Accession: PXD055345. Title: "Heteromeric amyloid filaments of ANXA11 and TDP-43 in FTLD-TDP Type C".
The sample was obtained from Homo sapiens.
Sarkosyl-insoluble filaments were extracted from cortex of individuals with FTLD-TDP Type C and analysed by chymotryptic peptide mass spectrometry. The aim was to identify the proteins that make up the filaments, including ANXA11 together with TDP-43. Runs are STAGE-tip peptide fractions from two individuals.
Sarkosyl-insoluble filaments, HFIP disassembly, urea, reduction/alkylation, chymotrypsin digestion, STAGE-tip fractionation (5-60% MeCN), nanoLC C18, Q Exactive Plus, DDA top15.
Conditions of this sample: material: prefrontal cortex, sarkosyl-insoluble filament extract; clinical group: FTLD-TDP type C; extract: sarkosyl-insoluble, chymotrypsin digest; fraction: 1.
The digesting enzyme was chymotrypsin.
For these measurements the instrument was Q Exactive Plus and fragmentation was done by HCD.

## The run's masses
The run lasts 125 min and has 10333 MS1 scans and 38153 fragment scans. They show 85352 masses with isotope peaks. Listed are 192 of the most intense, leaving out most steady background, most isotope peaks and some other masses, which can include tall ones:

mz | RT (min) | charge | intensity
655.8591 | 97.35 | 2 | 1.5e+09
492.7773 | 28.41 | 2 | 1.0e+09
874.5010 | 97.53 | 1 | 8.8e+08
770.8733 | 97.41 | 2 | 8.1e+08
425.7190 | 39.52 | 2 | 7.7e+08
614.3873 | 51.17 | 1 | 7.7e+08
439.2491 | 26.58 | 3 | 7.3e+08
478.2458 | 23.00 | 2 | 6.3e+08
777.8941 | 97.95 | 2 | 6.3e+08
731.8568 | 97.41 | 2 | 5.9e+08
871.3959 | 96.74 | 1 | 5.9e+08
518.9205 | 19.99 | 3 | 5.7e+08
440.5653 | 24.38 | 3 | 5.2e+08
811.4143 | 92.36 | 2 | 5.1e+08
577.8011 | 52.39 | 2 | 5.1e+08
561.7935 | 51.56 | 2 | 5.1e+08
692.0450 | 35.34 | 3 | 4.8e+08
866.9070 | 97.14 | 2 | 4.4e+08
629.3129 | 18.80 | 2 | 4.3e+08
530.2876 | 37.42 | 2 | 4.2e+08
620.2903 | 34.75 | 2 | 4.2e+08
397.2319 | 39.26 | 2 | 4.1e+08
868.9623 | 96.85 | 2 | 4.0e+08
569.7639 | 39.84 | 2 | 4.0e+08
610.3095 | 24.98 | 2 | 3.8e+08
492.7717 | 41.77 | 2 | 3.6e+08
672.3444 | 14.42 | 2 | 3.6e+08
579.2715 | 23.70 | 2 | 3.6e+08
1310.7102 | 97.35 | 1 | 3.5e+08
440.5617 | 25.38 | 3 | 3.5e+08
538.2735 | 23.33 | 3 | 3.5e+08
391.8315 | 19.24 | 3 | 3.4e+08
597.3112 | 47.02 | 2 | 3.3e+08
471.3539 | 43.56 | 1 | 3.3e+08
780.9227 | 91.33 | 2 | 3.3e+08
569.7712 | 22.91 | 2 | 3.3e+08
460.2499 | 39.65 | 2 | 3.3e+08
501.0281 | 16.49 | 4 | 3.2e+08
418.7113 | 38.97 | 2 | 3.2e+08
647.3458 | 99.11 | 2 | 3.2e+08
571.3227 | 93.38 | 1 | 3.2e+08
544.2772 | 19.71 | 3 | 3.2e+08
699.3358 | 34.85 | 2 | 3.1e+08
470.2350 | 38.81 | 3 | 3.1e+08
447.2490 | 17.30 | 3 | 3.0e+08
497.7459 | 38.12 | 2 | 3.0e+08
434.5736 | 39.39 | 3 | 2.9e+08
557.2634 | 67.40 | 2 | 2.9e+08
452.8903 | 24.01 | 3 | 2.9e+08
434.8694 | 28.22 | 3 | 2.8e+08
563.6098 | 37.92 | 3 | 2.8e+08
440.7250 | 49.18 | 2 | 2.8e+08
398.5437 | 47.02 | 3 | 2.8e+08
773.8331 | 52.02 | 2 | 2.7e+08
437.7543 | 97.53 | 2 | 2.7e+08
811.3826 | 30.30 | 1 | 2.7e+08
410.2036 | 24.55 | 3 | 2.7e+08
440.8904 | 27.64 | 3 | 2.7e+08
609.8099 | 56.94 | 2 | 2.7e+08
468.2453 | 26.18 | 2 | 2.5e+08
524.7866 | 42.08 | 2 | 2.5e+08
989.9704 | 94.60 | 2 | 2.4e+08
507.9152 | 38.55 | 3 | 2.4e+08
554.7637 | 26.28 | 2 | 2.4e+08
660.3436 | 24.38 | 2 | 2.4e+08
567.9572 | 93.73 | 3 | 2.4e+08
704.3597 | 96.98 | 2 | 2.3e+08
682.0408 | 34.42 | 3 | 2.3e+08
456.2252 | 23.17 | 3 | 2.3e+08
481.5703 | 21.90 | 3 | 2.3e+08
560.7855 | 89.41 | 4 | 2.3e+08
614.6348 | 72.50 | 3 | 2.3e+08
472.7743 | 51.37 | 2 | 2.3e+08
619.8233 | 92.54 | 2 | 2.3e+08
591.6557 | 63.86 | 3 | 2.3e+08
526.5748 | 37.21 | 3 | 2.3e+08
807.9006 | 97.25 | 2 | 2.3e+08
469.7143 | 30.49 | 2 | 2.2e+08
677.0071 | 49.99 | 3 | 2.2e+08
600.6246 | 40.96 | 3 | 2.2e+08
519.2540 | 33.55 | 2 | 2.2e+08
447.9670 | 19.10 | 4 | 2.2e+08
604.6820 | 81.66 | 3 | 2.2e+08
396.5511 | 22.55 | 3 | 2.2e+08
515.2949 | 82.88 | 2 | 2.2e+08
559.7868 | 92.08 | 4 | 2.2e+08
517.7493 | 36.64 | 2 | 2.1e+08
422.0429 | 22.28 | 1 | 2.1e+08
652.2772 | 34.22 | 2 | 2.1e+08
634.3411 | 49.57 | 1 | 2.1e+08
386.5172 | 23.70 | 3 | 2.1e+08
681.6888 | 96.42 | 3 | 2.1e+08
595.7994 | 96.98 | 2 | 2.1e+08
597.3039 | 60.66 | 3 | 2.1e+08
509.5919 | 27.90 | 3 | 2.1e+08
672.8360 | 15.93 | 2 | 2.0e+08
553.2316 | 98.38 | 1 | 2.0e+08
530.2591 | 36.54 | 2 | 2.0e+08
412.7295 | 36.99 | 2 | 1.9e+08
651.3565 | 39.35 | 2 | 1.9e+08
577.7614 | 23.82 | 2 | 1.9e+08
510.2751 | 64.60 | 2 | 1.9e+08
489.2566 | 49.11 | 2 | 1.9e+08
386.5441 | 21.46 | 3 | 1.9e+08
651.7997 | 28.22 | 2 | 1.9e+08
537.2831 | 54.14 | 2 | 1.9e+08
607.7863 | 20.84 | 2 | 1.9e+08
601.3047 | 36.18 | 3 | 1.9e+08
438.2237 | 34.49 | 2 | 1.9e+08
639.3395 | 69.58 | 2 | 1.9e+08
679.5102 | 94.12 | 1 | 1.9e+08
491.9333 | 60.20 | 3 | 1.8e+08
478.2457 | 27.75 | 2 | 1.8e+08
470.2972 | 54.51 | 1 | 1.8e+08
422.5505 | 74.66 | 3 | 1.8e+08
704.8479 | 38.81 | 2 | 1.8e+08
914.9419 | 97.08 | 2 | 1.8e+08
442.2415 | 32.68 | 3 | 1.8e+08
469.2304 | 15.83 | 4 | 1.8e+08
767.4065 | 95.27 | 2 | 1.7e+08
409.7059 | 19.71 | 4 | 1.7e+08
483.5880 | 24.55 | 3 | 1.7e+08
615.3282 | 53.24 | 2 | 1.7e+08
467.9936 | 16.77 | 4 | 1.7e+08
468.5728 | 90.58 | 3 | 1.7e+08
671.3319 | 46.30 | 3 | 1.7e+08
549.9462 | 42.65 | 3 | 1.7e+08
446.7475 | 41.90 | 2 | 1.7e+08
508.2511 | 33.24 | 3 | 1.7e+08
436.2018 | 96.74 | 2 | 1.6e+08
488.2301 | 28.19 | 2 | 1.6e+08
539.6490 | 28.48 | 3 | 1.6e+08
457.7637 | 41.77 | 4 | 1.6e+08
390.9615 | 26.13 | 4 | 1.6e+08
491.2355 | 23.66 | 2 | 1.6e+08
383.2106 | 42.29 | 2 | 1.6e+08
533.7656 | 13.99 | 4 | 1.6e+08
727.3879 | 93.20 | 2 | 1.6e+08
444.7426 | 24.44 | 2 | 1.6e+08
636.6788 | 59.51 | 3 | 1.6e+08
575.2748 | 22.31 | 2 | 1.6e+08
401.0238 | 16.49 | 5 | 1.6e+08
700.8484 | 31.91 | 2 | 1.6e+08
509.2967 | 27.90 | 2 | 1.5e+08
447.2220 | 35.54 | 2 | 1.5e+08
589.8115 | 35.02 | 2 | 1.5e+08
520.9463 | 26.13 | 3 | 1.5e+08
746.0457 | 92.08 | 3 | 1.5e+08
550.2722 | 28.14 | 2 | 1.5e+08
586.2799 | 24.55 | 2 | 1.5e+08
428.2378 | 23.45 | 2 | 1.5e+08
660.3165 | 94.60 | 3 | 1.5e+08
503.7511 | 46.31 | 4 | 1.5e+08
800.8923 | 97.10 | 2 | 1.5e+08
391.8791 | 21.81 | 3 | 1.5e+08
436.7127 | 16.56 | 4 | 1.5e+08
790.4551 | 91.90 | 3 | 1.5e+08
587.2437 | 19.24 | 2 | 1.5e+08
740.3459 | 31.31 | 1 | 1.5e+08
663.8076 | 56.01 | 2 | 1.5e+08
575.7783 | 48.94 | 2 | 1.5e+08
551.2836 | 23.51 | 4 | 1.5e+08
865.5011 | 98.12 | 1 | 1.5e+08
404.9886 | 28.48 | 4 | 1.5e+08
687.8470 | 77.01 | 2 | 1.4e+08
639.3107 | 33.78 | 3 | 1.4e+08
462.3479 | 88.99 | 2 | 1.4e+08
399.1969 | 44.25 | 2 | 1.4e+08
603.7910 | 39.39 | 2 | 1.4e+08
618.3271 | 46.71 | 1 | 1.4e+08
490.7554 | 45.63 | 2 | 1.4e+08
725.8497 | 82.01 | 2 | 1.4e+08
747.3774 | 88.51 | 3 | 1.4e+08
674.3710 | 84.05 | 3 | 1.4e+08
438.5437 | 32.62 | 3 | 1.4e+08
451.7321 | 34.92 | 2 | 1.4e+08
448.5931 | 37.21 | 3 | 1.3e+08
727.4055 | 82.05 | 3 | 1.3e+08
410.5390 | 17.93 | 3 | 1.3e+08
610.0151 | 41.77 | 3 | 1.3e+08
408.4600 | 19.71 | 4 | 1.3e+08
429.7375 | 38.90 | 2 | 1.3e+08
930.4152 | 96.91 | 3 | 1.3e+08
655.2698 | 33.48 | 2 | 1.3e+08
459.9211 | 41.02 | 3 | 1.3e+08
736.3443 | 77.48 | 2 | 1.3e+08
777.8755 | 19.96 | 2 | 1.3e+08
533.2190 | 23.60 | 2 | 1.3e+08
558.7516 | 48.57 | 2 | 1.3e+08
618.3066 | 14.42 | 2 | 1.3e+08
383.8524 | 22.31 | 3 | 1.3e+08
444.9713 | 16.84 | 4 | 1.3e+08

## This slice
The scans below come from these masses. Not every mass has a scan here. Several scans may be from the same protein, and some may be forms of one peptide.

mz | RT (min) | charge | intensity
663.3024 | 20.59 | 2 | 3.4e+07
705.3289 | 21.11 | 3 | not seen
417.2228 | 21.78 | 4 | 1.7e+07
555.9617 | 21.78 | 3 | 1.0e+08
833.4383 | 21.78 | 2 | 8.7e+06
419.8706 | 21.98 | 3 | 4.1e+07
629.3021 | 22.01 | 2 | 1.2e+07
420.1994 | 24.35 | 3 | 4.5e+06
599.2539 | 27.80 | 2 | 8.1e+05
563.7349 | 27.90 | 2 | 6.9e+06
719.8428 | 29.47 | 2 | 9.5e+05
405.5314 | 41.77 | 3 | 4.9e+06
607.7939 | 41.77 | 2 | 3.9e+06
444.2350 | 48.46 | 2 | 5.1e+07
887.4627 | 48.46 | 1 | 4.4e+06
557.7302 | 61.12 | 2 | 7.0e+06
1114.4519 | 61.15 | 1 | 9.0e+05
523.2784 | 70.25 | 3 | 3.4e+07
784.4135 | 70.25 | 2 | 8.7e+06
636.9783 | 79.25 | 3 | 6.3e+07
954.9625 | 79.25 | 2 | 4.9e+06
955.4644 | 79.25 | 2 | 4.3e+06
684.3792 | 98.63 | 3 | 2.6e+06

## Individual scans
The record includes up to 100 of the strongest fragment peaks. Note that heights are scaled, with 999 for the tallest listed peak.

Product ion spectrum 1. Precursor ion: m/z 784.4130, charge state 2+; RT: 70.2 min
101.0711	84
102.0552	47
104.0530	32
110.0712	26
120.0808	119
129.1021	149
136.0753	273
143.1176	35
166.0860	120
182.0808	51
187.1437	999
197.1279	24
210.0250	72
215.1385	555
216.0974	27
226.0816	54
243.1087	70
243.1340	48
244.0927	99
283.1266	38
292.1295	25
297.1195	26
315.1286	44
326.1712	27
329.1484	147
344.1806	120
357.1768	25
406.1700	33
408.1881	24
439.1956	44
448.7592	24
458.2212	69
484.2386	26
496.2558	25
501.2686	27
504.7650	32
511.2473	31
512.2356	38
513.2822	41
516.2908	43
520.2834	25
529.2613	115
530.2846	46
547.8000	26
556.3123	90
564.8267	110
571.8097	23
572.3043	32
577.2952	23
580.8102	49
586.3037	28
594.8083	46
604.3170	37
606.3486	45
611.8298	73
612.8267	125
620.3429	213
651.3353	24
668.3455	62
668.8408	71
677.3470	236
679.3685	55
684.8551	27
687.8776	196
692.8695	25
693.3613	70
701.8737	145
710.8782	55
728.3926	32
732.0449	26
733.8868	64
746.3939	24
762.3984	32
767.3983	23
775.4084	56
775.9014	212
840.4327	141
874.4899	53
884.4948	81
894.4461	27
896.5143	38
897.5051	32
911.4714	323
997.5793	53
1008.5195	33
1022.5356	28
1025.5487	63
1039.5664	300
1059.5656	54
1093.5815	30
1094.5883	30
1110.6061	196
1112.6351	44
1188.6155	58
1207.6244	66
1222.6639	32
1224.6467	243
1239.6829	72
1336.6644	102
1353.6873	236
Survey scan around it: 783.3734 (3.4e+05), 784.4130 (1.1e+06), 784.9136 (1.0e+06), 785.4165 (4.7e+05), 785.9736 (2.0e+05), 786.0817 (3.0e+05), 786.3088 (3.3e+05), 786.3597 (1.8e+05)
Labelled peaks: y1 +F 166.0860, y2 +Y 329.1484, y6 840.4327, y7 +A 911.4714, y8 +K 1039.5664, y8++ 520.2834, y9 +A 1110.6061, y10 +N 1224.6467, y10++ 612.8267, y11 +E 1353.6873, y11++ 677.3470, y12++ +L 733.8868, b2 +TL 215.1385, b3 +E 344.1806, b4 +N 458.2212, b5 +A 529.2613, b7 +KA 728.3926, b8 +R 884.4948, b9 +L 997.5793, b10++ +N 556.3123, b11 +Q 1239.6829, b11++ 620.3429, b12++ +Y 701.8737, y3-H2O 439.1956, y7-NH3 894.4461, y8-NH3 1022.5356, y9-NH3 1093.5815, y10-NH3 1207.6244, y10-NH3++ 604.3170, y11-NH3 1336.6644, y11-H2O++ 668.3455, y11-NH3++ 668.8408, b2-H2O 197.1279, b3-H2O 326.1712, b5-H2O 511.2473, b5-NH3 512.2356, b10-NH3 1094.5883, b10-NH3++ 547.8000, b11-NH3++ 611.8298, b12-H2O++ 692.8695, b12-NH3++ 693.3613, a2 187.1437, a5 501.2686, precursor-H2O++ 775.4084, precursor-NH3++ 775.9014, EN-CO internal 216.0974, EN-H2O internal 226.0816, NQ internal 243.1087, LE internal 243.1340, EN internal 244.0927, QY internal 292.1295, ENA-H2O internal 297.1195, ENA internal 315.1286, LEN internal 357.1768, NQY internal 406.1700, imm(Q) 101.0711, imm(E) 102.0552, imm(F) 120.0808, imm(Y) 136.0753
Assignment: TLENAKARLNQYF (99%)
Protein: ATP-dependent RNA helicase A (DHX9, Q08211)

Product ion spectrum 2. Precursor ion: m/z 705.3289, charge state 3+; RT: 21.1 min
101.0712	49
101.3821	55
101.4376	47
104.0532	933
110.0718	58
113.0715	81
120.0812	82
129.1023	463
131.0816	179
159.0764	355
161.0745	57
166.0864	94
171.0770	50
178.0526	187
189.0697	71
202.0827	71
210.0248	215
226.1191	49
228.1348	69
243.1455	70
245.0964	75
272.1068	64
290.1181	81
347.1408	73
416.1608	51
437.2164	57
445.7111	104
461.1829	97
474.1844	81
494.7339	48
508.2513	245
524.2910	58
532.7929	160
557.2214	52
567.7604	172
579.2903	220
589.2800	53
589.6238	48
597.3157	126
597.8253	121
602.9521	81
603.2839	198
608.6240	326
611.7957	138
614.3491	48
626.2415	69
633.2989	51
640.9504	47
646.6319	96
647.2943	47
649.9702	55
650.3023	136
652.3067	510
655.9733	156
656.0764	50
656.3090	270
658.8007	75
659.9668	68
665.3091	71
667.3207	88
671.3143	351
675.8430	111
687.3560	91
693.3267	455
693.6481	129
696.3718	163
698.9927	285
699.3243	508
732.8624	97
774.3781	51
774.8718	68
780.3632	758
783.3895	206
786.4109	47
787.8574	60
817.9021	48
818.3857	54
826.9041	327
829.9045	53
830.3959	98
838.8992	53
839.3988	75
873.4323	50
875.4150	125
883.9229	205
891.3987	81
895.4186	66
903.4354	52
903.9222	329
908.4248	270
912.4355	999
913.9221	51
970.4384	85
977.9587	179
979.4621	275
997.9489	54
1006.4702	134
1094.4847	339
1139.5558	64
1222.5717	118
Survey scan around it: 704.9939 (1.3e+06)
Labelled peaks: y1 +F 166.0864, y3 +RD 437.2164, y4 +A 508.2513, y5 +A 579.2903, y6 +N 693.3267, y7 +S 780.3632, y8 +Q 908.4248, y9 +A 979.4621, y10 +D 1094.4847, y11 +K 1222.5717, y11++ 611.7957, y12++ +K 675.8430, y13++ +N 732.8624, y14++ +T 783.3895, y15++ +S 826.9041, y16++ +N 883.9229, y17++ +G 912.4355, y17+++ 608.6240, y18++ +M 977.9587, y18+++ 652.3067, y19++ +G 1006.4702, y19+++ 671.3143, b2 +TG 159.0764, b3 +M 290.1181, b4 +G 347.1408, b5 +N 461.1829, b9 891.3987, b11++ +KD 567.7604, b12++ +A 603.2839, b13++ +Q 667.3207, b17++ 838.8992, y8-H2O++ 445.7111, y14-H2O++ 774.3781, y14-NH3++ 774.8718, y15-H2O++ 817.9021, y15-NH3++ 818.3857, y16-NH3++ 875.4150, y17-H2O++ 903.4354, y17-NH3++ 903.9222, y19-NH3++ 997.9489, b3-H2O 272.1068, b13-NH3++ 658.8007, a2 131.0816, precursor-H2O+++ 698.9927, precursor-NH3+++ 699.3243, GM-CO internal 161.0745, GM internal 189.0697, NS internal 202.0827, NK internal 243.1455, imm(Q) 101.0712, imm(M) 104.0532, imm(F) 120.0812, b17++ 13C 839.3988
Assignment: TGMGNSTNKKDAQSNAARDF picked at isotope +1 (99%)
Protein: ATP-dependent RNA helicase A (DHX9, Q08211)

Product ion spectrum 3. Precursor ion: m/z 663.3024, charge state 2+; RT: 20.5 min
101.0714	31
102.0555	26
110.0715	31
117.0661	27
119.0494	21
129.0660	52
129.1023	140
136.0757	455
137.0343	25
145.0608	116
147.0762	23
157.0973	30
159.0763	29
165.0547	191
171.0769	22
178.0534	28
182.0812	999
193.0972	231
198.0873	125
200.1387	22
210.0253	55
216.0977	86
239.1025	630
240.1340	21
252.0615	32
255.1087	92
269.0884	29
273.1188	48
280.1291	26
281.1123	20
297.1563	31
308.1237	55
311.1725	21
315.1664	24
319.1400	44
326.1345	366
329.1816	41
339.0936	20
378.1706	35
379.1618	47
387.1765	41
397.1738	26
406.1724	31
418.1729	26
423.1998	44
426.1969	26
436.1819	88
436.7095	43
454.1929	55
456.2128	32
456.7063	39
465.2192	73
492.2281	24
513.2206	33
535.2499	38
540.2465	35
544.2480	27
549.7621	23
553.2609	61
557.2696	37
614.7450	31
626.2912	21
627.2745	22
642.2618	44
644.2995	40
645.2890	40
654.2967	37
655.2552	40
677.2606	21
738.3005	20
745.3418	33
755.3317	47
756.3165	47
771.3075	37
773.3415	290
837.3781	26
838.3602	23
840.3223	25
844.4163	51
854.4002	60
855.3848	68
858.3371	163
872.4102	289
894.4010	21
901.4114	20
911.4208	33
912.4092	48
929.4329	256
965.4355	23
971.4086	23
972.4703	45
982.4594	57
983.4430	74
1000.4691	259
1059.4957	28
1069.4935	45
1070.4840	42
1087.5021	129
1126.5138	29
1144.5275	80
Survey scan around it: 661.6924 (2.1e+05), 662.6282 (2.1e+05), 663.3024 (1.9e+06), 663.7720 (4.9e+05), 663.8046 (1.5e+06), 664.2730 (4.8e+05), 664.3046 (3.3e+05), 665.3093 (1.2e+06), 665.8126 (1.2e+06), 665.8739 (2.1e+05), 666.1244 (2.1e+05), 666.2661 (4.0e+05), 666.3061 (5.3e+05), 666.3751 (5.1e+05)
Labelled peaks: y1 +Y 182.0812, y2 +G 239.1025, y3 +S 326.1345, y4 +A 397.1738, y5 +G 454.1929, y6 +V 553.2609, b2 +KA 200.1387, b3 +E 329.1816, b5 +NN 557.2696, b6 +S 644.2995, b7 +E 773.3415, b7++ 387.1765, b8 +V 872.4102, b8++ 436.7095, b9 +G 929.4329, b9++ 465.2192, b10 +A 1000.4691, b11 +S 1087.5021, b12 +G 1144.5275, y3-H2O 308.1237, y4-H2O 379.1618, y5-H2O 436.1819, y6-H2O 535.2499, b3-H2O 311.1725, b4-NH3 426.1969, b5-NH3 540.2465, b6-H2O 626.2912, b6-NH3 627.2745, b7-H2O 755.3317, b7-NH3 756.3165, b7-H2O++ 378.1706, b8-H2O 854.4002, b8-NH3 855.3848, b9-H2O 911.4208, b9-NH3 912.4092, b9-H2O++ 456.2128, b9-NH3++ 456.7063, b10-H2O 982.4594, b10-NH3 983.4430, b10-NH3++ 492.2281, b11-H2O 1069.4935, b11-NH3 1070.4840, b12-H2O 1126.5138, a7 745.3418, a8 844.4163, a10 972.4703, precursor-H2O++ 654.2967, GA-CO internal 101.0714, SG-CO internal 117.0661, GA internal 129.0660, VG-CO internal 129.1023, SG internal 145.0608, VG internal 157.0973, AS internal 159.0763, GAS-H2O internal 198.0873, GAS internal 216.0977, GASG internal 273.1188, VGAS internal 315.1664, imm(E) 102.0555, imm(Y) 136.0757
Assignment: KAENNSEVGASGY (99%)
Protein: ATP-dependent RNA helicase A (DHX9, Q08211)

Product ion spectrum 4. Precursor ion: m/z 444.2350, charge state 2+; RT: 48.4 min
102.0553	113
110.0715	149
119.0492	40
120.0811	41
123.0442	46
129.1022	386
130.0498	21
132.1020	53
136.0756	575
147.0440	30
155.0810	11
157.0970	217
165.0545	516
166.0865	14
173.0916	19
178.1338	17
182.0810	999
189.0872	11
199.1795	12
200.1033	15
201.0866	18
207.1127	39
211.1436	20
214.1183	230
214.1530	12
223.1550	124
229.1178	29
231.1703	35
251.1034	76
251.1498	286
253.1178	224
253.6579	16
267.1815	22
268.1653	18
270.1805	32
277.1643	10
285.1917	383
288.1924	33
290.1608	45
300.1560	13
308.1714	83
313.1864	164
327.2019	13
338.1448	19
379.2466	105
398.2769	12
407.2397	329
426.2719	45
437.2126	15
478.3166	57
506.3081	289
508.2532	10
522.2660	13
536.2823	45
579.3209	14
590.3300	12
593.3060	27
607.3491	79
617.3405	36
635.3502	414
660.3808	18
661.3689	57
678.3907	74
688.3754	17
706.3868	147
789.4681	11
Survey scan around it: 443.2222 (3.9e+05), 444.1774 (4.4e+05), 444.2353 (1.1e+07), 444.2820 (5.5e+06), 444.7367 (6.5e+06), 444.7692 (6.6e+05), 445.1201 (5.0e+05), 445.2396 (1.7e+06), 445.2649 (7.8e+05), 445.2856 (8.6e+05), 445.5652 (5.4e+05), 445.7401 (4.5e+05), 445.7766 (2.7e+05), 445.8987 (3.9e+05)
Labelled peaks: y1 +Y 182.0810, y2 +A 253.1178, b2 +HL 251.1498, b3 +G 308.1714, b4 +V 407.2397, b5 +V 506.3081, b5++ 253.6579, b6 +E 635.3502, b7 +A 706.3868, b3-H2O 290.1608, b6-H2O 617.3405, b7-H2O 688.3754, a2 223.1550, a4 379.2466, a5 478.3166, a7 678.3907, GV-CO internal 129.1022, GV internal 157.0970, EA-CO internal 173.0916, EA internal 201.0866, VE internal 229.1178, LGV internal 270.1805, VEA internal 300.1560, imm(E) 102.0553, imm(H) 110.0715, imm(Y) 136.0756
Assignment: HLGVVEAY (99%)
Protein: ATP-dependent RNA helicase A (DHX9, Q08211)

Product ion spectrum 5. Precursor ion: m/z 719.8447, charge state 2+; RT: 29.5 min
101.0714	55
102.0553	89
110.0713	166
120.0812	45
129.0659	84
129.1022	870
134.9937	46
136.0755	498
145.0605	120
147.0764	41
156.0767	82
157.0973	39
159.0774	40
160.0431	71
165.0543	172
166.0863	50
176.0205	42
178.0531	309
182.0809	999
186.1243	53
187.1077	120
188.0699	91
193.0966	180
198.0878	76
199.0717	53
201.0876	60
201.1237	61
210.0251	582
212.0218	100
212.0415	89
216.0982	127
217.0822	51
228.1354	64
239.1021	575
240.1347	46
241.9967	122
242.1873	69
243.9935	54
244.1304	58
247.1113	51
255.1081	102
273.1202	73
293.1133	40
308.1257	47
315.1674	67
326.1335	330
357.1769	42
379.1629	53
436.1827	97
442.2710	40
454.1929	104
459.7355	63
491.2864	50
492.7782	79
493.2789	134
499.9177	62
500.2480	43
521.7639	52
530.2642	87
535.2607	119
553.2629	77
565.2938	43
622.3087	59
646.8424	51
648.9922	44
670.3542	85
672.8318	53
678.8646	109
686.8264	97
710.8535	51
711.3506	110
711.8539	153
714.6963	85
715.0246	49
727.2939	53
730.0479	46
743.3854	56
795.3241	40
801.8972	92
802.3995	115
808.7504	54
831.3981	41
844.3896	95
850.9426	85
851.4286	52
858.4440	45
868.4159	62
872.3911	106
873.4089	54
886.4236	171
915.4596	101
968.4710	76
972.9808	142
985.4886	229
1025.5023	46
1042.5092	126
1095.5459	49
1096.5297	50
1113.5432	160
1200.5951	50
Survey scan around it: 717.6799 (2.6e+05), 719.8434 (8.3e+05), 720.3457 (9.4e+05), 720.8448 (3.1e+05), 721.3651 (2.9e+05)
Compared with scan 3, the neutral mass is about 113.08 Da heavier. The peaks in common include that scan's y1, y2, y3, y5 and y6. Moved by the same mass: scan 3's b3 to 442.2710 (b4 here), b5 to 670.3542 (b6 here), b7 to 886.4236 (b8 here), b8 to 985.4886 (b9 here), b9 to 1042.5092 (b10 here).
Labelled peaks: y1 +Y 182.0809, y2 +G 239.1021, y3 +S 326.1335, y5 +GA 454.1929, y6 +V 553.2629, b2 +LK 242.1873, b4 +AE 442.2710, b6 +NN 670.3542, b8 +SE 886.4236, b9 +V 985.4886, b10 +G 1042.5092, b10++ 521.7639, b11 +A 1113.5432, b12 +S 1200.5951, y3-H2O 308.1257, y4-H2O 379.1629, y5-H2O 436.1827, y6-H2O 535.2607, b8-H2O 868.4159, b9-NH3 968.4710, b10-NH3 1025.5023, b11-H2O 1095.5459, b11-NH3 1096.5297, GAS-H2O internal 198.0878, GAS internal 216.0982, VGA internal 228.1354, GASG internal 273.1202, VGAS internal 315.1674, EVGA internal 357.1769, imm(E) 102.0553, imm(Y) 136.0755
Assignment: LKAENNSEVGASGY (98%)
Protein: ATP-dependent RNA helicase A (DHX9, Q08211)

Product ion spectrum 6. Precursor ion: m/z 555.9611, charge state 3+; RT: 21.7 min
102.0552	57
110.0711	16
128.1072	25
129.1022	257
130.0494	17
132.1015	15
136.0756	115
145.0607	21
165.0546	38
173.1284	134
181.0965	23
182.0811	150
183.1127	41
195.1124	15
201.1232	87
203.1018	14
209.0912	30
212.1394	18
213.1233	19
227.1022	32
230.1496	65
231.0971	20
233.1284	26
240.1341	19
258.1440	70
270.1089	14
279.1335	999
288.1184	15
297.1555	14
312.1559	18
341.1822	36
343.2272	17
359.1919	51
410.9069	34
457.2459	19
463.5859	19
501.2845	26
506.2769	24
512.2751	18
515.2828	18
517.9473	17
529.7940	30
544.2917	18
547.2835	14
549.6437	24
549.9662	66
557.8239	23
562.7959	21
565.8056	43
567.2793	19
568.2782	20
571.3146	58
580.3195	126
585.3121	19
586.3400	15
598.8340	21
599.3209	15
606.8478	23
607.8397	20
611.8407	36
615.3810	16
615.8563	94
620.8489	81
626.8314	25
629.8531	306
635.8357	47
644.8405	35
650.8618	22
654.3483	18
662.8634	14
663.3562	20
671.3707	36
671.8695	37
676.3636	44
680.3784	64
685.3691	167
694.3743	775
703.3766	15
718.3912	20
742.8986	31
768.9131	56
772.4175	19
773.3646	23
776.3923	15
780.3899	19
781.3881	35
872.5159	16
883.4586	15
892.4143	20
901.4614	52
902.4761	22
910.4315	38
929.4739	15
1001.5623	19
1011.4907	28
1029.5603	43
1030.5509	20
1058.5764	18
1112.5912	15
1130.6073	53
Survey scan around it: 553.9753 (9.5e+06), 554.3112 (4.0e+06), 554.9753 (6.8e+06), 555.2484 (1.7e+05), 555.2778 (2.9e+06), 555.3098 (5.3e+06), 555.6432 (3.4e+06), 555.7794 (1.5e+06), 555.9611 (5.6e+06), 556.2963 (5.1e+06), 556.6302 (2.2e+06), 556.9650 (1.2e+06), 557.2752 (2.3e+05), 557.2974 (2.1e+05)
Labelled peaks: y1 +Y 182.0811, y2 +P 279.1335, y11++ 654.3483, b2 +SG 145.0607, b3 +L 258.1440, b4 +T 359.1919, b6 +KK 615.3810, b8 +KE 872.5159, b10 +GE 1058.5764, b10++ 529.7940, b11++ +T 580.3195, b12++ +V 629.8531, b13++ +E 694.3743, b14++ +P 742.8986, b3-H2O 240.1341, b4-H2O 341.1822, b11-H2O++ 571.3146, b12-H2O++ 620.8489, b13-H2O++ 685.3691, a3 230.1496, TV-CO internal 173.1284, TV-H2O internal 183.1127, TV internal 201.1232, ET-CO internal 203.1018, EP-H2O internal 209.0912, EP internal 227.1022, ET internal 231.0971, GET-H2O internal 270.1089, GET internal 288.1184, imm(E) 102.0552, imm(Y) 136.0756
Assignment: SGLTKKKEGETVEPY (98%)
Protein: ATP-dependent RNA helicase A (DHX9, Q08211)

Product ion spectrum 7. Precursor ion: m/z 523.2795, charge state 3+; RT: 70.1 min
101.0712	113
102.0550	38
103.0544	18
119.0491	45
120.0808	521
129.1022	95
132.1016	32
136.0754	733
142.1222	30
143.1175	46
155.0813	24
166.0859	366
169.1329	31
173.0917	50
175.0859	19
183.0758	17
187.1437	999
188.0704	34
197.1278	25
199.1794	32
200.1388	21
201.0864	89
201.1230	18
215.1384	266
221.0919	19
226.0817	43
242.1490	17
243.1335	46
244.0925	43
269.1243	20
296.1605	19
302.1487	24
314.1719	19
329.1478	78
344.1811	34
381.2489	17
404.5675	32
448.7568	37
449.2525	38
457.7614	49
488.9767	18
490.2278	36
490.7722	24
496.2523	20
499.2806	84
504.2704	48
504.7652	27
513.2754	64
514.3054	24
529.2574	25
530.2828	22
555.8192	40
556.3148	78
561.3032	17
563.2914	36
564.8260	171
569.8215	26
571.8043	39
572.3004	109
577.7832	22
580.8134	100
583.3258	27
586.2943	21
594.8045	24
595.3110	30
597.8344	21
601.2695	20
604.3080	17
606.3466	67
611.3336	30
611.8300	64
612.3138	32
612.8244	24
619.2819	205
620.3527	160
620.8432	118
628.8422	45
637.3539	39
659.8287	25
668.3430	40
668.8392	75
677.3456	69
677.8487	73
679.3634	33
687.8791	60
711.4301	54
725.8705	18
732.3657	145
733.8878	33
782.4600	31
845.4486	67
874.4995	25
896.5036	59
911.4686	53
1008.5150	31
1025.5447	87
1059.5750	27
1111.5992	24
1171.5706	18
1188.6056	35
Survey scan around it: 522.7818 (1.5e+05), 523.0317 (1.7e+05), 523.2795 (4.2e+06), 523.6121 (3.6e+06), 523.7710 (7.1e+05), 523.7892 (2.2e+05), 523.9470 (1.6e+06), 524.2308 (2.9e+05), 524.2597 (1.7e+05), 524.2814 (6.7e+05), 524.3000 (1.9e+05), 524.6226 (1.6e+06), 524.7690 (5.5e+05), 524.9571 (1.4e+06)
The same neutral mass as scan 1, in a different charge state and at about the same time. The peaks in common include that scan's b5, b10++, y1, y2, y7, y10++, y11++ and y12++.
Labelled peaks: y1 +F 166.0859, y2 +Y 329.1478, y7 911.4686, y10++ +NAK 612.8244, y11++ +E 677.3456, y12++ +L 733.8878, b2 +TL 215.1384, b3 +E 344.1811, b5 +NA 529.2574, b10++ 556.3148, y10-NH3++ 604.3080, y11-H2O++ 668.3430, y11-NH3++ 668.8392, b2-H2O 197.1278, b9-NH3++ 490.7722, b11-H2O++ 611.3336, b11-NH3++ 611.8300, a2 187.1437, AK internal 200.1388, EN-H2O internal 226.0817, LE internal 243.1335, EN internal 244.0925, imm(Q) 101.0712, imm(E) 102.0550, imm(F) 120.0808, imm(Y) 136.0754, y11++ 13C 677.8487
Assignment: TLENAKARLNQYF (99%)
Protein: ATP-dependent RNA helicase A (DHX9, Q08211)
Probably mixed in: EALIEREW, 2+, precursor 523.27. Ions: b2 201.0864, b3 314.1719, y4 619.2819, y5 732.3657, y6 845.4486

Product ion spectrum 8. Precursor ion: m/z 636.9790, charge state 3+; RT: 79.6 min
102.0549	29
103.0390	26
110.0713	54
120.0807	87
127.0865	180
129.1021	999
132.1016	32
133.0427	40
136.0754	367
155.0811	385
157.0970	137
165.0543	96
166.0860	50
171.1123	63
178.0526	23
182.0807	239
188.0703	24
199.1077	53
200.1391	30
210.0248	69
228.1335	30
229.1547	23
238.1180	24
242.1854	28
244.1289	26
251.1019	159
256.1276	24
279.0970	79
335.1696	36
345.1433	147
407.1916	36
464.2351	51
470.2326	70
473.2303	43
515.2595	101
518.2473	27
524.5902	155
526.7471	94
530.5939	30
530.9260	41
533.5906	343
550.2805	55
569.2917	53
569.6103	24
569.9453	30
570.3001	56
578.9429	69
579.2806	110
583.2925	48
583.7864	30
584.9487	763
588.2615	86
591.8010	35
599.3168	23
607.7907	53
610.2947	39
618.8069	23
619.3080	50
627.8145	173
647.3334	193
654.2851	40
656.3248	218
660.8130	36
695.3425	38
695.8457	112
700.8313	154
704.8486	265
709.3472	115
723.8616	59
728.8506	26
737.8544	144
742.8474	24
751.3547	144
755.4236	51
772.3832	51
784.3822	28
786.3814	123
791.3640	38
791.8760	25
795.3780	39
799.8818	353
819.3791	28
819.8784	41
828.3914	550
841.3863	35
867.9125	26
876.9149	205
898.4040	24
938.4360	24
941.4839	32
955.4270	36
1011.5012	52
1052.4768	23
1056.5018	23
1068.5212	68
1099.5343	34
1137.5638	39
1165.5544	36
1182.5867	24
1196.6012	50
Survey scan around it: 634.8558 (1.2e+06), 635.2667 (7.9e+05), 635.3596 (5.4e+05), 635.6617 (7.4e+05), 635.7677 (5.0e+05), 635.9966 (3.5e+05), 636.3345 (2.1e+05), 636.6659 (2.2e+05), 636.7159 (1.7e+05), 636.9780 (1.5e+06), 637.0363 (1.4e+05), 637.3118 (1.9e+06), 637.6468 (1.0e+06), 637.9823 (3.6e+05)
Labelled peaks: y1 +Y 182.0807, y2 +Y 345.1433, y4 +KD 588.2615, y9++ 550.2805, y10++ +D 607.7907, y11++ +W 700.8313, y12++ +T 751.3547, y13++ +P 799.8818, y14++ +G 828.3914, y15++ +P 876.9149, y15+++ 584.9487, b2 +GV 157.0970, b7 695.3425, y12-NH3++ 742.8474, y13-NH3++ 791.3640, y14-H2O++ 819.3791, y14-NH3++ 819.8784, y15-H2O++ 867.9125, a2 129.1021, GPT-H2O internal 238.1180, GPT internal 256.1276, KDY internal 407.1916, PGPTWD internal 654.2851, imm(Y) 136.0754
Assignment: GVPGPTWDRGANLKDYY (98%)
Protein: ATP-dependent RNA helicase A (DHX9, Q08211)

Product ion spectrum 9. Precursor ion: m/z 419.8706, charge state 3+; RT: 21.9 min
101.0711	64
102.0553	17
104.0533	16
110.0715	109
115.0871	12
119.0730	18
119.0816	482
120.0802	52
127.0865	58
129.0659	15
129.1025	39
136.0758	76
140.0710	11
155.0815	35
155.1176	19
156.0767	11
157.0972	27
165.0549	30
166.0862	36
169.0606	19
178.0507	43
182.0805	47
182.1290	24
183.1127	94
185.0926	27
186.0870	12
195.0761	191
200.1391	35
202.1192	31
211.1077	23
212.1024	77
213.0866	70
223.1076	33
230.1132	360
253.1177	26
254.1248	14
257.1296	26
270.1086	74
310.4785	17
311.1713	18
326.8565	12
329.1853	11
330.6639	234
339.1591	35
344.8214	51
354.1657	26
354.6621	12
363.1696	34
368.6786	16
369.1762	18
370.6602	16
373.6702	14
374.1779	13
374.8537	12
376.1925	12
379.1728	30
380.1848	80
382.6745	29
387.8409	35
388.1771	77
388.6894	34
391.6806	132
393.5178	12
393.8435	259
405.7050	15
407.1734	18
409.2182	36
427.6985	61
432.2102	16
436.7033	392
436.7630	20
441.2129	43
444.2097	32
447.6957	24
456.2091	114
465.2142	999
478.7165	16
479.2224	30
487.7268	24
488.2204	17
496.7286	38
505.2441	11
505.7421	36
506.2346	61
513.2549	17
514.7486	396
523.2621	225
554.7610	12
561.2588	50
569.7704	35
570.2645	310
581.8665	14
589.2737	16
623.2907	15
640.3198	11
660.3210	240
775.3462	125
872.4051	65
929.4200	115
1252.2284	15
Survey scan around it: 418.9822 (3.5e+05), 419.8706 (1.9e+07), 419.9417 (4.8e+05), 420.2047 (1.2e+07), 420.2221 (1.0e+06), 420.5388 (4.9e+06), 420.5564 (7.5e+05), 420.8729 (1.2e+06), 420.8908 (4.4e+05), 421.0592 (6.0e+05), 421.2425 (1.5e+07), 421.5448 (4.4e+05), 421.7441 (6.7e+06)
Labelled peaks: y1 +F 166.0862, y2 +S 253.1177, y3 +R 409.2182, y4 +N 523.2621, y5 +H 660.3210, y5++ 330.6639, y6 +D 775.3462, y6++ 388.1771, y7 +P 872.4051, y7++ 436.7033, y8 +G 929.4200, y8++ 465.2142, y8+++ 310.4785, y9++ +V 514.7486, b2 +TQ 230.1132, b3 +V 329.1853, y4-NH3 506.2346, y6-H2O++ 379.1728, y7-H2O++ 427.6985, y8-H2O++ 456.2091, y9-H2O++ 505.7421, y10-H2O++ 569.7704, y10-NH3++ 570.2645, b2-H2O 212.1024, b2-NH3 213.0866, b3-H2O 311.1713, b4-NH3 369.1762, a2 202.1192, GP-CO internal 127.0865, VG-CO internal 129.1025, GP internal 155.0815, VG internal 157.0972, GPD internal 270.1086, imm(Q) 101.0711, imm(H) 110.0715, imm(F) 120.0802
Assignment: TQVGPDHNRSF (99%)
Protein: ATP-dependent RNA helicase A (DHX9, Q08211)

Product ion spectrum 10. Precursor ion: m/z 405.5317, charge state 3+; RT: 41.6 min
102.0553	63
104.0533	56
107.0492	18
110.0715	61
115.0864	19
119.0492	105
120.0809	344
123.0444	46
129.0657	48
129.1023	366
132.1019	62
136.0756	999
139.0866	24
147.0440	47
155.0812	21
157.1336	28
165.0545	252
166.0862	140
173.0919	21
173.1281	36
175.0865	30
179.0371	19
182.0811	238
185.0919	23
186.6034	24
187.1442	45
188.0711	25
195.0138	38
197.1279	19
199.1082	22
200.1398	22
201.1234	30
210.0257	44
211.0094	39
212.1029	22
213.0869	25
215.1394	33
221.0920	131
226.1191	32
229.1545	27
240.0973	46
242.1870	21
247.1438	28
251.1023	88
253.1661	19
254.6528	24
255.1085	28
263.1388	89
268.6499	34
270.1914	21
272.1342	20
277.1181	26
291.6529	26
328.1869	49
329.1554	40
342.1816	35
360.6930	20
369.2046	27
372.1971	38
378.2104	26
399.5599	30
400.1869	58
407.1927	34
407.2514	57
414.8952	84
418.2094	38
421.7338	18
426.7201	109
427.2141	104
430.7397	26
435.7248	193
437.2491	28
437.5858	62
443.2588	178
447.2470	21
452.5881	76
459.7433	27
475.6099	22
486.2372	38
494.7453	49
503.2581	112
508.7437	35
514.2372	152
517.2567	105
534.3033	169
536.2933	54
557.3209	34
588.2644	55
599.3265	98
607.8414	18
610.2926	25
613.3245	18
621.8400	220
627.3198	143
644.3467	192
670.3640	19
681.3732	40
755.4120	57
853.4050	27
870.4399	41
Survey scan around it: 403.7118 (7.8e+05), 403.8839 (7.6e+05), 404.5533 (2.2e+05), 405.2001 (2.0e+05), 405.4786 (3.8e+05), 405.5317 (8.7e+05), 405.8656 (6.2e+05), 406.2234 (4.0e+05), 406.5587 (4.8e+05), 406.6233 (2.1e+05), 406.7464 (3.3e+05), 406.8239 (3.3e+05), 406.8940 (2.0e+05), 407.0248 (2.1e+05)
Labelled peaks: y1 +Y 182.0811, y4 +KDY 588.2644, b2 +DR 272.1342, b3 +G 329.1554, b5 +AN 514.2372, b6 +L 627.3198, b7 +K 755.4120, b7++ 378.2104, b8 +D 870.4399, b8++ 435.7248, b9++ +Y 517.2567, b2-NH3 255.1085, b6-NH3 610.2926, b7-H2O++ 369.2046, b8-NH3 853.4050, b8-H2O++ 426.7201, b8-NH3++ 427.2141, b9-NH3++ 508.7437, a5 486.2372, a6 599.3265, KDY internal 407.1927, imm(Y) 136.0756
Assignment: DRGANLKDYY (99%)
Protein: ATP-dependent RNA helicase A (DHX9, Q08211)

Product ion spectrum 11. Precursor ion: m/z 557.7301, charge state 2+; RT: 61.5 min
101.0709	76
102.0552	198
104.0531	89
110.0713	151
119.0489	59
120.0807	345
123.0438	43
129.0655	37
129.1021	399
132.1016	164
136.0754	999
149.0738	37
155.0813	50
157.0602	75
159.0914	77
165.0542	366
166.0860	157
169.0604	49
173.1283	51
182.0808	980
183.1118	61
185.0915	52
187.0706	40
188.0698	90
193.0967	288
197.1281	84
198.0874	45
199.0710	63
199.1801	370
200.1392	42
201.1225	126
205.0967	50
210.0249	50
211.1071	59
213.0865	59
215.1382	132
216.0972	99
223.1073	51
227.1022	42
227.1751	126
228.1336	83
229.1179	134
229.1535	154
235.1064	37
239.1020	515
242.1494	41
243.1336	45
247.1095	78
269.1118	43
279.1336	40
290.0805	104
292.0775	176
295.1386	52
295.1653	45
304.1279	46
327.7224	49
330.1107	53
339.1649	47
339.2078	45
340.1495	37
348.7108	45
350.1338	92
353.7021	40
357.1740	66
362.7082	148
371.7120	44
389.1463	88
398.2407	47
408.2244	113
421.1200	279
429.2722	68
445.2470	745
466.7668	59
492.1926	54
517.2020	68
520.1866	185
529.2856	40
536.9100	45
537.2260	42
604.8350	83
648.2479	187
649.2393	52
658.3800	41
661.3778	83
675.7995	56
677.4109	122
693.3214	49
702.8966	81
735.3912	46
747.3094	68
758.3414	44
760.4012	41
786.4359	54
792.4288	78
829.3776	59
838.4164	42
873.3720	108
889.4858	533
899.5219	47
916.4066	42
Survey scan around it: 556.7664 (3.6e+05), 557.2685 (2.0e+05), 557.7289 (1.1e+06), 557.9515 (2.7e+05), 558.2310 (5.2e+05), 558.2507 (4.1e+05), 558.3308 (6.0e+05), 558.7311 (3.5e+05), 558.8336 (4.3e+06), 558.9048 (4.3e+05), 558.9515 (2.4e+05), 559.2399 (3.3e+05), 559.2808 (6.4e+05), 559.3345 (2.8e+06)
Labelled peaks: y1 +Y 182.0808, y2 +G 239.1020, b2 +MC(cam) 292.0775, b3 +E 421.1200, b4 +V 520.1866, b5 +Q 648.2479, b6 +V 747.3094, y3-H2O 350.1338, a4 492.1926, EVQ-H2O internal 339.1649, EVQ internal 357.1740, C(cam)EV internal 389.1463, imm(Q) 101.0709, imm(E) 102.0552, imm(M) 104.0531, imm(Y) 136.0754
Assignment: MC(cam)EVQVEGY (99%)
Protein: ATP-dependent RNA helicase A (DHX9, Q08211)

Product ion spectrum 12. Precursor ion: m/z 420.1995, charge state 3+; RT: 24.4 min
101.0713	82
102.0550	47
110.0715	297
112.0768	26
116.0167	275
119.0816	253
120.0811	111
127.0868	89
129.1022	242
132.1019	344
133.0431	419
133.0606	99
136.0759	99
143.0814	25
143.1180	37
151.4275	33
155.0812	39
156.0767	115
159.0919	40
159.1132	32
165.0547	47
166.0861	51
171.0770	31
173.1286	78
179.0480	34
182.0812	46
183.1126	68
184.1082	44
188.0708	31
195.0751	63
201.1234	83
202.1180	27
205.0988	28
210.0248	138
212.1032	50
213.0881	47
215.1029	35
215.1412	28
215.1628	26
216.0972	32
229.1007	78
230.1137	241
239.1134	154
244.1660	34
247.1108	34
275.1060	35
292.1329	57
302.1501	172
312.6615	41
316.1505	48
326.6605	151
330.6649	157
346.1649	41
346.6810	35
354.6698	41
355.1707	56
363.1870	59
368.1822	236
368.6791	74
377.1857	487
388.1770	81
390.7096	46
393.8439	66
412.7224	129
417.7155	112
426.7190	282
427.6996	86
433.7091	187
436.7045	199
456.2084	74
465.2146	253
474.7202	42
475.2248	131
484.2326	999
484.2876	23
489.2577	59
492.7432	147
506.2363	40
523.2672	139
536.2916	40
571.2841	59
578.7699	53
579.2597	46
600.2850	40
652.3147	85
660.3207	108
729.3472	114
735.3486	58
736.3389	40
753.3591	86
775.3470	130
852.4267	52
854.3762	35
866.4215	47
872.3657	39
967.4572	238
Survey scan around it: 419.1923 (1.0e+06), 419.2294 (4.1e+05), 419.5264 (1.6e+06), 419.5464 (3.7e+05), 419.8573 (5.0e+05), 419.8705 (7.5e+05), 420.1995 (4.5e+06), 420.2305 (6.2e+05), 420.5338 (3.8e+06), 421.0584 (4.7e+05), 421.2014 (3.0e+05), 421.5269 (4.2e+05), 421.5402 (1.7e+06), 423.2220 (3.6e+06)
Labelled peaks: y1 +F 166.0861, y4 +NRS 523.2672, y5 +H 660.3207, y5++ 330.6649, y6 +D 775.3470, y6++ 388.1770, y7++ +P 436.7045, y8++ +G 465.2146, b2 +TQ 230.1137, b7 735.3486, y4-NH3 506.2363, y7-H2O++ 427.6996, y8-H2O++ 456.2084, b2-H2O 212.1032, b2-NH3 213.0881, a2 202.1180, imm(Q) 101.0713, imm(H) 110.0715, imm(F) 120.0811
Assignment: TQVGPDHNRSF picked at isotope +1 (80%); else none of these (20%)
Protein: ATP-dependent RNA helicase A (DHX9, Q08211), if the peptide is right

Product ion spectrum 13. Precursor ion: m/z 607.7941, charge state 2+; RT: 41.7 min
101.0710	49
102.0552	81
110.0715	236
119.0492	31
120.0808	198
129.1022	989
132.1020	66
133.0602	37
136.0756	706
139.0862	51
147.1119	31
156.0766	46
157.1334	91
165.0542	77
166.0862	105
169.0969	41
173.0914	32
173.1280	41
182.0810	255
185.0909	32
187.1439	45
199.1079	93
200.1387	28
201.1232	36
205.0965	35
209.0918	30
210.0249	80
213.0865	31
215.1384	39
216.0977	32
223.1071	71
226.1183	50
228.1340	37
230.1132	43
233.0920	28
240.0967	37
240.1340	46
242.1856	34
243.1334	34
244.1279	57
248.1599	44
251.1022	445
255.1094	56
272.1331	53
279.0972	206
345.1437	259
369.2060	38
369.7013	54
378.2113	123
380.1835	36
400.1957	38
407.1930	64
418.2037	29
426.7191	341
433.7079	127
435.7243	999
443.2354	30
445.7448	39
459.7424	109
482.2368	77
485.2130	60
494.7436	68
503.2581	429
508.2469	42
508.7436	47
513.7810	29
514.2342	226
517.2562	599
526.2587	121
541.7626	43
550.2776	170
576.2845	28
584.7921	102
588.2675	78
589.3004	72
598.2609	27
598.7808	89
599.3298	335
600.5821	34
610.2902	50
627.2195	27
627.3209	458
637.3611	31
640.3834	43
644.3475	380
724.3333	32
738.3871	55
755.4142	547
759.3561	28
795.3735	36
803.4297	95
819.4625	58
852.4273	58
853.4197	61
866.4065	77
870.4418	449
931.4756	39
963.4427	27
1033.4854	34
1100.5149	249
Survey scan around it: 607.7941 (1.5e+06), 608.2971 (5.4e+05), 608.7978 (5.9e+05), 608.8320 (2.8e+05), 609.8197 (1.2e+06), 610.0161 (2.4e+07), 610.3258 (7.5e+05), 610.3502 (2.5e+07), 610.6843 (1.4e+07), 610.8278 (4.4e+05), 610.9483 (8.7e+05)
Same neutral mass as scan 10, at another charge and at about the same time. The peaks in common include that scan's b6, b7, b7++, b8, b8++, b9++, y1 and y4.
Labelled peaks: y1 +Y 182.0810, y2 +Y 345.1437, y4 +KD 588.2675, y9++ 550.2776, b2 +DR 272.1331, b4 +GA 400.1957, b5 +N 514.2342, b6 +L 627.3209, b7 +K 755.4142, b7++ 378.2113, b8 +D 870.4418, b8++ 435.7243, b9++ +Y 517.2562, y9-NH3++ 541.7626, b2-NH3 255.1094, b6-NH3 610.2902, b7-NH3 738.3871, b7-H2O++ 369.2060, b7-NH3++ 369.7013, b8-H2O 852.4273, b8-NH3 853.4197, b8-H2O++ 426.7191, b9-H2O++ 508.2469, b9-NH3++ 508.7436, a6 599.3298, NL-CO internal 200.1387, NL internal 228.1340, LK internal 242.1856, KD internal 244.1279, DY-CO internal 251.1022, DY internal 279.0972, KDY internal 407.1930, imm(Y) 136.0756
Assignment: DRGANLKDYY (99%)
Protein: ATP-dependent RNA helicase A (DHX9, Q08211)

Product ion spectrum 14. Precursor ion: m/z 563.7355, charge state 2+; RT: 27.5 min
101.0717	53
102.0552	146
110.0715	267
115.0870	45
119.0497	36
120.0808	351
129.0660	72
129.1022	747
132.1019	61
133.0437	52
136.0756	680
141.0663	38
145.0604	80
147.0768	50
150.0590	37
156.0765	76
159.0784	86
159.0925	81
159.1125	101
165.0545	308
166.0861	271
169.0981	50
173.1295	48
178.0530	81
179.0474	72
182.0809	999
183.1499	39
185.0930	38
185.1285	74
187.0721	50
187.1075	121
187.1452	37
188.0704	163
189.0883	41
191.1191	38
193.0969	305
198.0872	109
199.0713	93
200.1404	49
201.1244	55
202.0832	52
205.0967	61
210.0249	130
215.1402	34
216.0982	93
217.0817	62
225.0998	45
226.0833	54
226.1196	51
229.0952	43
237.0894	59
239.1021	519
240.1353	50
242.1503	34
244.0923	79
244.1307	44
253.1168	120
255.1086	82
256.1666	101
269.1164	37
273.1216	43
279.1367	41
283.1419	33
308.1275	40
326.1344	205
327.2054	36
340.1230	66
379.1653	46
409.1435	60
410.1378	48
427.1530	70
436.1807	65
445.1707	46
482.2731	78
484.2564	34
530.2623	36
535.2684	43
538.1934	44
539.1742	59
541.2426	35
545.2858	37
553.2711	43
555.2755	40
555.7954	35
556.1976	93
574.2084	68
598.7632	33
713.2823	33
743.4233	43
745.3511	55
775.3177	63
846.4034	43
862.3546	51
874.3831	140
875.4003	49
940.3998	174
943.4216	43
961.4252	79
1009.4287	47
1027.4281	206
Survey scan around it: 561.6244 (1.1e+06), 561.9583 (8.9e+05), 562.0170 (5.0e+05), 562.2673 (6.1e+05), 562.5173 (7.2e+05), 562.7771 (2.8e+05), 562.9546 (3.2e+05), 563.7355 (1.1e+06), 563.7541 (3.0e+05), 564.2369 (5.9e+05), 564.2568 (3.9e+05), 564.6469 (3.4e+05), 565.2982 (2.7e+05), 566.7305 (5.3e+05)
Against scan 3, the neutral mass is about 199.13 Da lighter. Shared peaks include that scan's y1, y2 and y3. Moved by the same mass: scan 3's b6 to 445.1707 (b4 here), b7 to 574.2084 (b5 here).
Labelled peaks: y1 +Y 182.0809, y2 +G 239.1021, y3 +S 326.1344, b2 +EN 244.0923, b4 +NS 445.1707, b5 +E 574.2084, y3-H2O 308.1275, y5-H2O 436.1807, b2-H2O 226.0833, b3-H2O 340.1230, b4-H2O 427.1530, b5-H2O 556.1976, a1 102.0552, a2 216.0982, GASG internal 273.1216, imm(Y) 136.0756
Assignment: ENNSEVGASGY (99%)
Protein: ATP-dependent RNA helicase A (DHX9, Q08211)

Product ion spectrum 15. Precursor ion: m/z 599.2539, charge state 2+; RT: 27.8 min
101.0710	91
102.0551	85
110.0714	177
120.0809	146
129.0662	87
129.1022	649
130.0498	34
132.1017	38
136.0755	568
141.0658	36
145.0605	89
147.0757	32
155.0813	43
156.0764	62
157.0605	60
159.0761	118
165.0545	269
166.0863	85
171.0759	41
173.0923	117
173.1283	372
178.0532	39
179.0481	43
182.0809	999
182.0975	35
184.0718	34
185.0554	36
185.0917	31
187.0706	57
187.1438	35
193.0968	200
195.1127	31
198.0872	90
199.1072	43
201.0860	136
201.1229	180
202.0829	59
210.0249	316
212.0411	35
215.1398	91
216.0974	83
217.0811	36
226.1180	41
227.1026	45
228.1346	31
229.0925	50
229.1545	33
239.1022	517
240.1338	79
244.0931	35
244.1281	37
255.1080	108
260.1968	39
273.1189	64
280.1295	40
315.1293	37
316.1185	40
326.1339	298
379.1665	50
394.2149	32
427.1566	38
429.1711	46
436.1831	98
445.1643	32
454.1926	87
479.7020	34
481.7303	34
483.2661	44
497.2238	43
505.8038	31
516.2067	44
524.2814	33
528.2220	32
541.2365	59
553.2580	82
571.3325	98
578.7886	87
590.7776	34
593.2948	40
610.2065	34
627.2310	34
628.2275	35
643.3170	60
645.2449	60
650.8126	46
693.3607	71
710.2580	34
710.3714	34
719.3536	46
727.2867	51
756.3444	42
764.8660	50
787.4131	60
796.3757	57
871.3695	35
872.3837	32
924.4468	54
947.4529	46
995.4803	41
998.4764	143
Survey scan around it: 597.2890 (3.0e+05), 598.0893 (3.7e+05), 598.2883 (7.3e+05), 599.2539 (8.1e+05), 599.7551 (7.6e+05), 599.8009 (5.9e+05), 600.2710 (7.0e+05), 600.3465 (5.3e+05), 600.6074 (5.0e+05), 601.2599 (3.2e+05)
Relative to scan 14, the neutral mass is about 71.04 Da heavier. Recurring here: that scan's y1, y2 and y3. Shifted by that mass: scan 14's b2 to 315.1293 (b3 here), b4 to 516.2067 (b5 here), b5 to 645.2449 (b6 here).
Labelled peaks: y1 +Y 182.0809, y2 +G 239.1022, y3 +S 326.1339, y5 +GA 454.1926, y6 +V 553.2580, b2 +AE 201.0860, b3 +N 315.1293, b4 +N 429.1711, b5 +S 516.2067, b6 +E 645.2449, b9 +VGA 872.3837, y5-H2O 436.1831, b6-H2O 627.2310, b6-NH3 628.2275, b7-NH3 727.2867, a2 173.0923, GAS-H2O internal 198.0872, GAS internal 216.0974, VGA internal 228.1346, GASG internal 273.1189, ENNS internal 445.1643, imm(E) 102.0551, imm(Y) 136.0755
Assignment: AENNSEVGASGY (99%)
Protein: ATP-dependent RNA helicase A (DHX9, Q08211)

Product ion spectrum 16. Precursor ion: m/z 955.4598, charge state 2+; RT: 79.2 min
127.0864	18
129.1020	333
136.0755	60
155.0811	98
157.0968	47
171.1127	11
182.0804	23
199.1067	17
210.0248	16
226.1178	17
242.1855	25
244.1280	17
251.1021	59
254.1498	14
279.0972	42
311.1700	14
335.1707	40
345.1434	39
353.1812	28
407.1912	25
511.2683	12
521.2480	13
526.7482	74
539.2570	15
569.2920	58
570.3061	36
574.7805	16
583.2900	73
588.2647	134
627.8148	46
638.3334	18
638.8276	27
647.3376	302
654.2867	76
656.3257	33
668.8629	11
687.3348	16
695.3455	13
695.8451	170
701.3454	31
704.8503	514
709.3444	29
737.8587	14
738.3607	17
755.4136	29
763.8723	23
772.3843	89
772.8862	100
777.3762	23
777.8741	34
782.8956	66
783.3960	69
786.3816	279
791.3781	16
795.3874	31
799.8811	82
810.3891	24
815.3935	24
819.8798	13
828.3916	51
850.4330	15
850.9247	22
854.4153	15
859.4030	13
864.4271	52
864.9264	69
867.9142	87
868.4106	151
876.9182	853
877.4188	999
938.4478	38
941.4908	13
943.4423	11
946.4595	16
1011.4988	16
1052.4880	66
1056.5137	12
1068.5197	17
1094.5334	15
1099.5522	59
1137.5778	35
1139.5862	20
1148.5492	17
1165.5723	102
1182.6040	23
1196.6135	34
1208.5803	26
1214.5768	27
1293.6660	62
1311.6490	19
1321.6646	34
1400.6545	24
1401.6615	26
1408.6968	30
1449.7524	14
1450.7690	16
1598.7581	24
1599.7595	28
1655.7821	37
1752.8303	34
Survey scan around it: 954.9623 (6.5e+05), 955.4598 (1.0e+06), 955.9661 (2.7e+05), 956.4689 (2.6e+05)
Labelled peaks: y1 +Y 182.0804, y2 +Y 345.1434, y4 +KD 588.2647, y5 +L 701.3454, y6 +N 815.3935, y8 +GA 943.4423, y9 +R 1099.5522, y10 +D 1214.5768, y11 +W 1400.6545, y13 +PT 1598.7581, y13++ 799.8811, y14 +G 1655.7821, y14++ 828.3916, y15 +P 1752.8303, y15++ 876.9182, b2 +GV 157.0968, b3 +P 254.1498, b4 +G 311.1700, b7 +PTW 695.3455, b11 1094.5334, b12 +N 1208.5803, b13 +L 1321.6646, b14 +K 1449.7524, b15++ +D 782.8956, b16++ +Y 864.4271, y7-H2O 868.4106, y14-NH3++ 819.8798, y15-H2O++ 867.9142, b11-NH3++ 539.2570, a2 129.1020, a13 1293.6660, precursor-NH3++ 946.4595, PGPT internal 353.1812, KDY internal 407.1912, PGPTWD internal 654.2867, imm(Y) 136.0755, b15++ 13C 783.3960, b16++ 13C 864.9264, y15++ 13C 877.4188, y11 13C 1401.6615, y13 13C 1599.7595
Assignment: GVPGPTWDRGANLKDYY picked at isotope +1 (90%)
Protein: ATP-dependent RNA helicase A (DHX9, Q08211)

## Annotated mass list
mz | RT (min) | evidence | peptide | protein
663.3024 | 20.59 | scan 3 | KAENNSEVGASGY | DHX9
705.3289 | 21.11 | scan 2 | TGMGNSTNKKDAQSNAARDF picked at isotope +1 | DHX9
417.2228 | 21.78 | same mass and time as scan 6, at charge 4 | SGLTKKKEGETVEPY | DHX9
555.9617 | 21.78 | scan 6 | SGLTKKKEGETVEPY | DHX9
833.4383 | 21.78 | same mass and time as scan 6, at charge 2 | SGLTKKKEGETVEPY | DHX9
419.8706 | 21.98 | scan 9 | TQVGPDHNRSF | DHX9
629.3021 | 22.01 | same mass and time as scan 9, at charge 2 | TQVGPDHNRSF | DHX9
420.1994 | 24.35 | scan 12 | TQVGPDHNRSF picked at isotope +1 (uncertain) | DHX9, if the peptide is right
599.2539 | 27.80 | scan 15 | AENNSEVGASGY | DHX9
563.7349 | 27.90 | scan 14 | ENNSEVGASGY | DHX9
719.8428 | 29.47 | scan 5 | LKAENNSEVGASGY | DHX9
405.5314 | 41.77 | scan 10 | DRGANLKDYY | DHX9
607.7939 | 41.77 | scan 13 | DRGANLKDYY | DHX9
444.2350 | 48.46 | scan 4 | HLGVVEAY | DHX9
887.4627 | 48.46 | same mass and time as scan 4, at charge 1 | HLGVVEAY | DHX9
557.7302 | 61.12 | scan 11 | MC(cam)EVQVEGY | DHX9
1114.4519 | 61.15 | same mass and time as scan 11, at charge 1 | MC(cam)EVQVEGY | DHX9
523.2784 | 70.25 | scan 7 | TLENAKARLNQYF | DHX9
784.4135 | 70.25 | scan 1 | TLENAKARLNQYF | DHX9
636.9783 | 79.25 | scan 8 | GVPGPTWDRGANLKDYY | DHX9
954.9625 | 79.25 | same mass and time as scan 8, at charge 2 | GVPGPTWDRGANLKDYY | DHX9
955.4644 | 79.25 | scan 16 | GVPGPTWDRGANLKDYY picked at isotope +1 | DHX9
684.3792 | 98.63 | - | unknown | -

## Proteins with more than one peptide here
- Scans 1, 2, 3, 4, 5, 6, 7, 8, 9, 10, 11, 13, 14, 15 and 16: 12 peptides of ATP-dependent RNA helicase A (DHX9, Q08211). These scans cover residues 35-43, 46-65, 119-149, 177-189, 201-211 and 252-274 of its 1270 residues. Scan 12 may belong here too.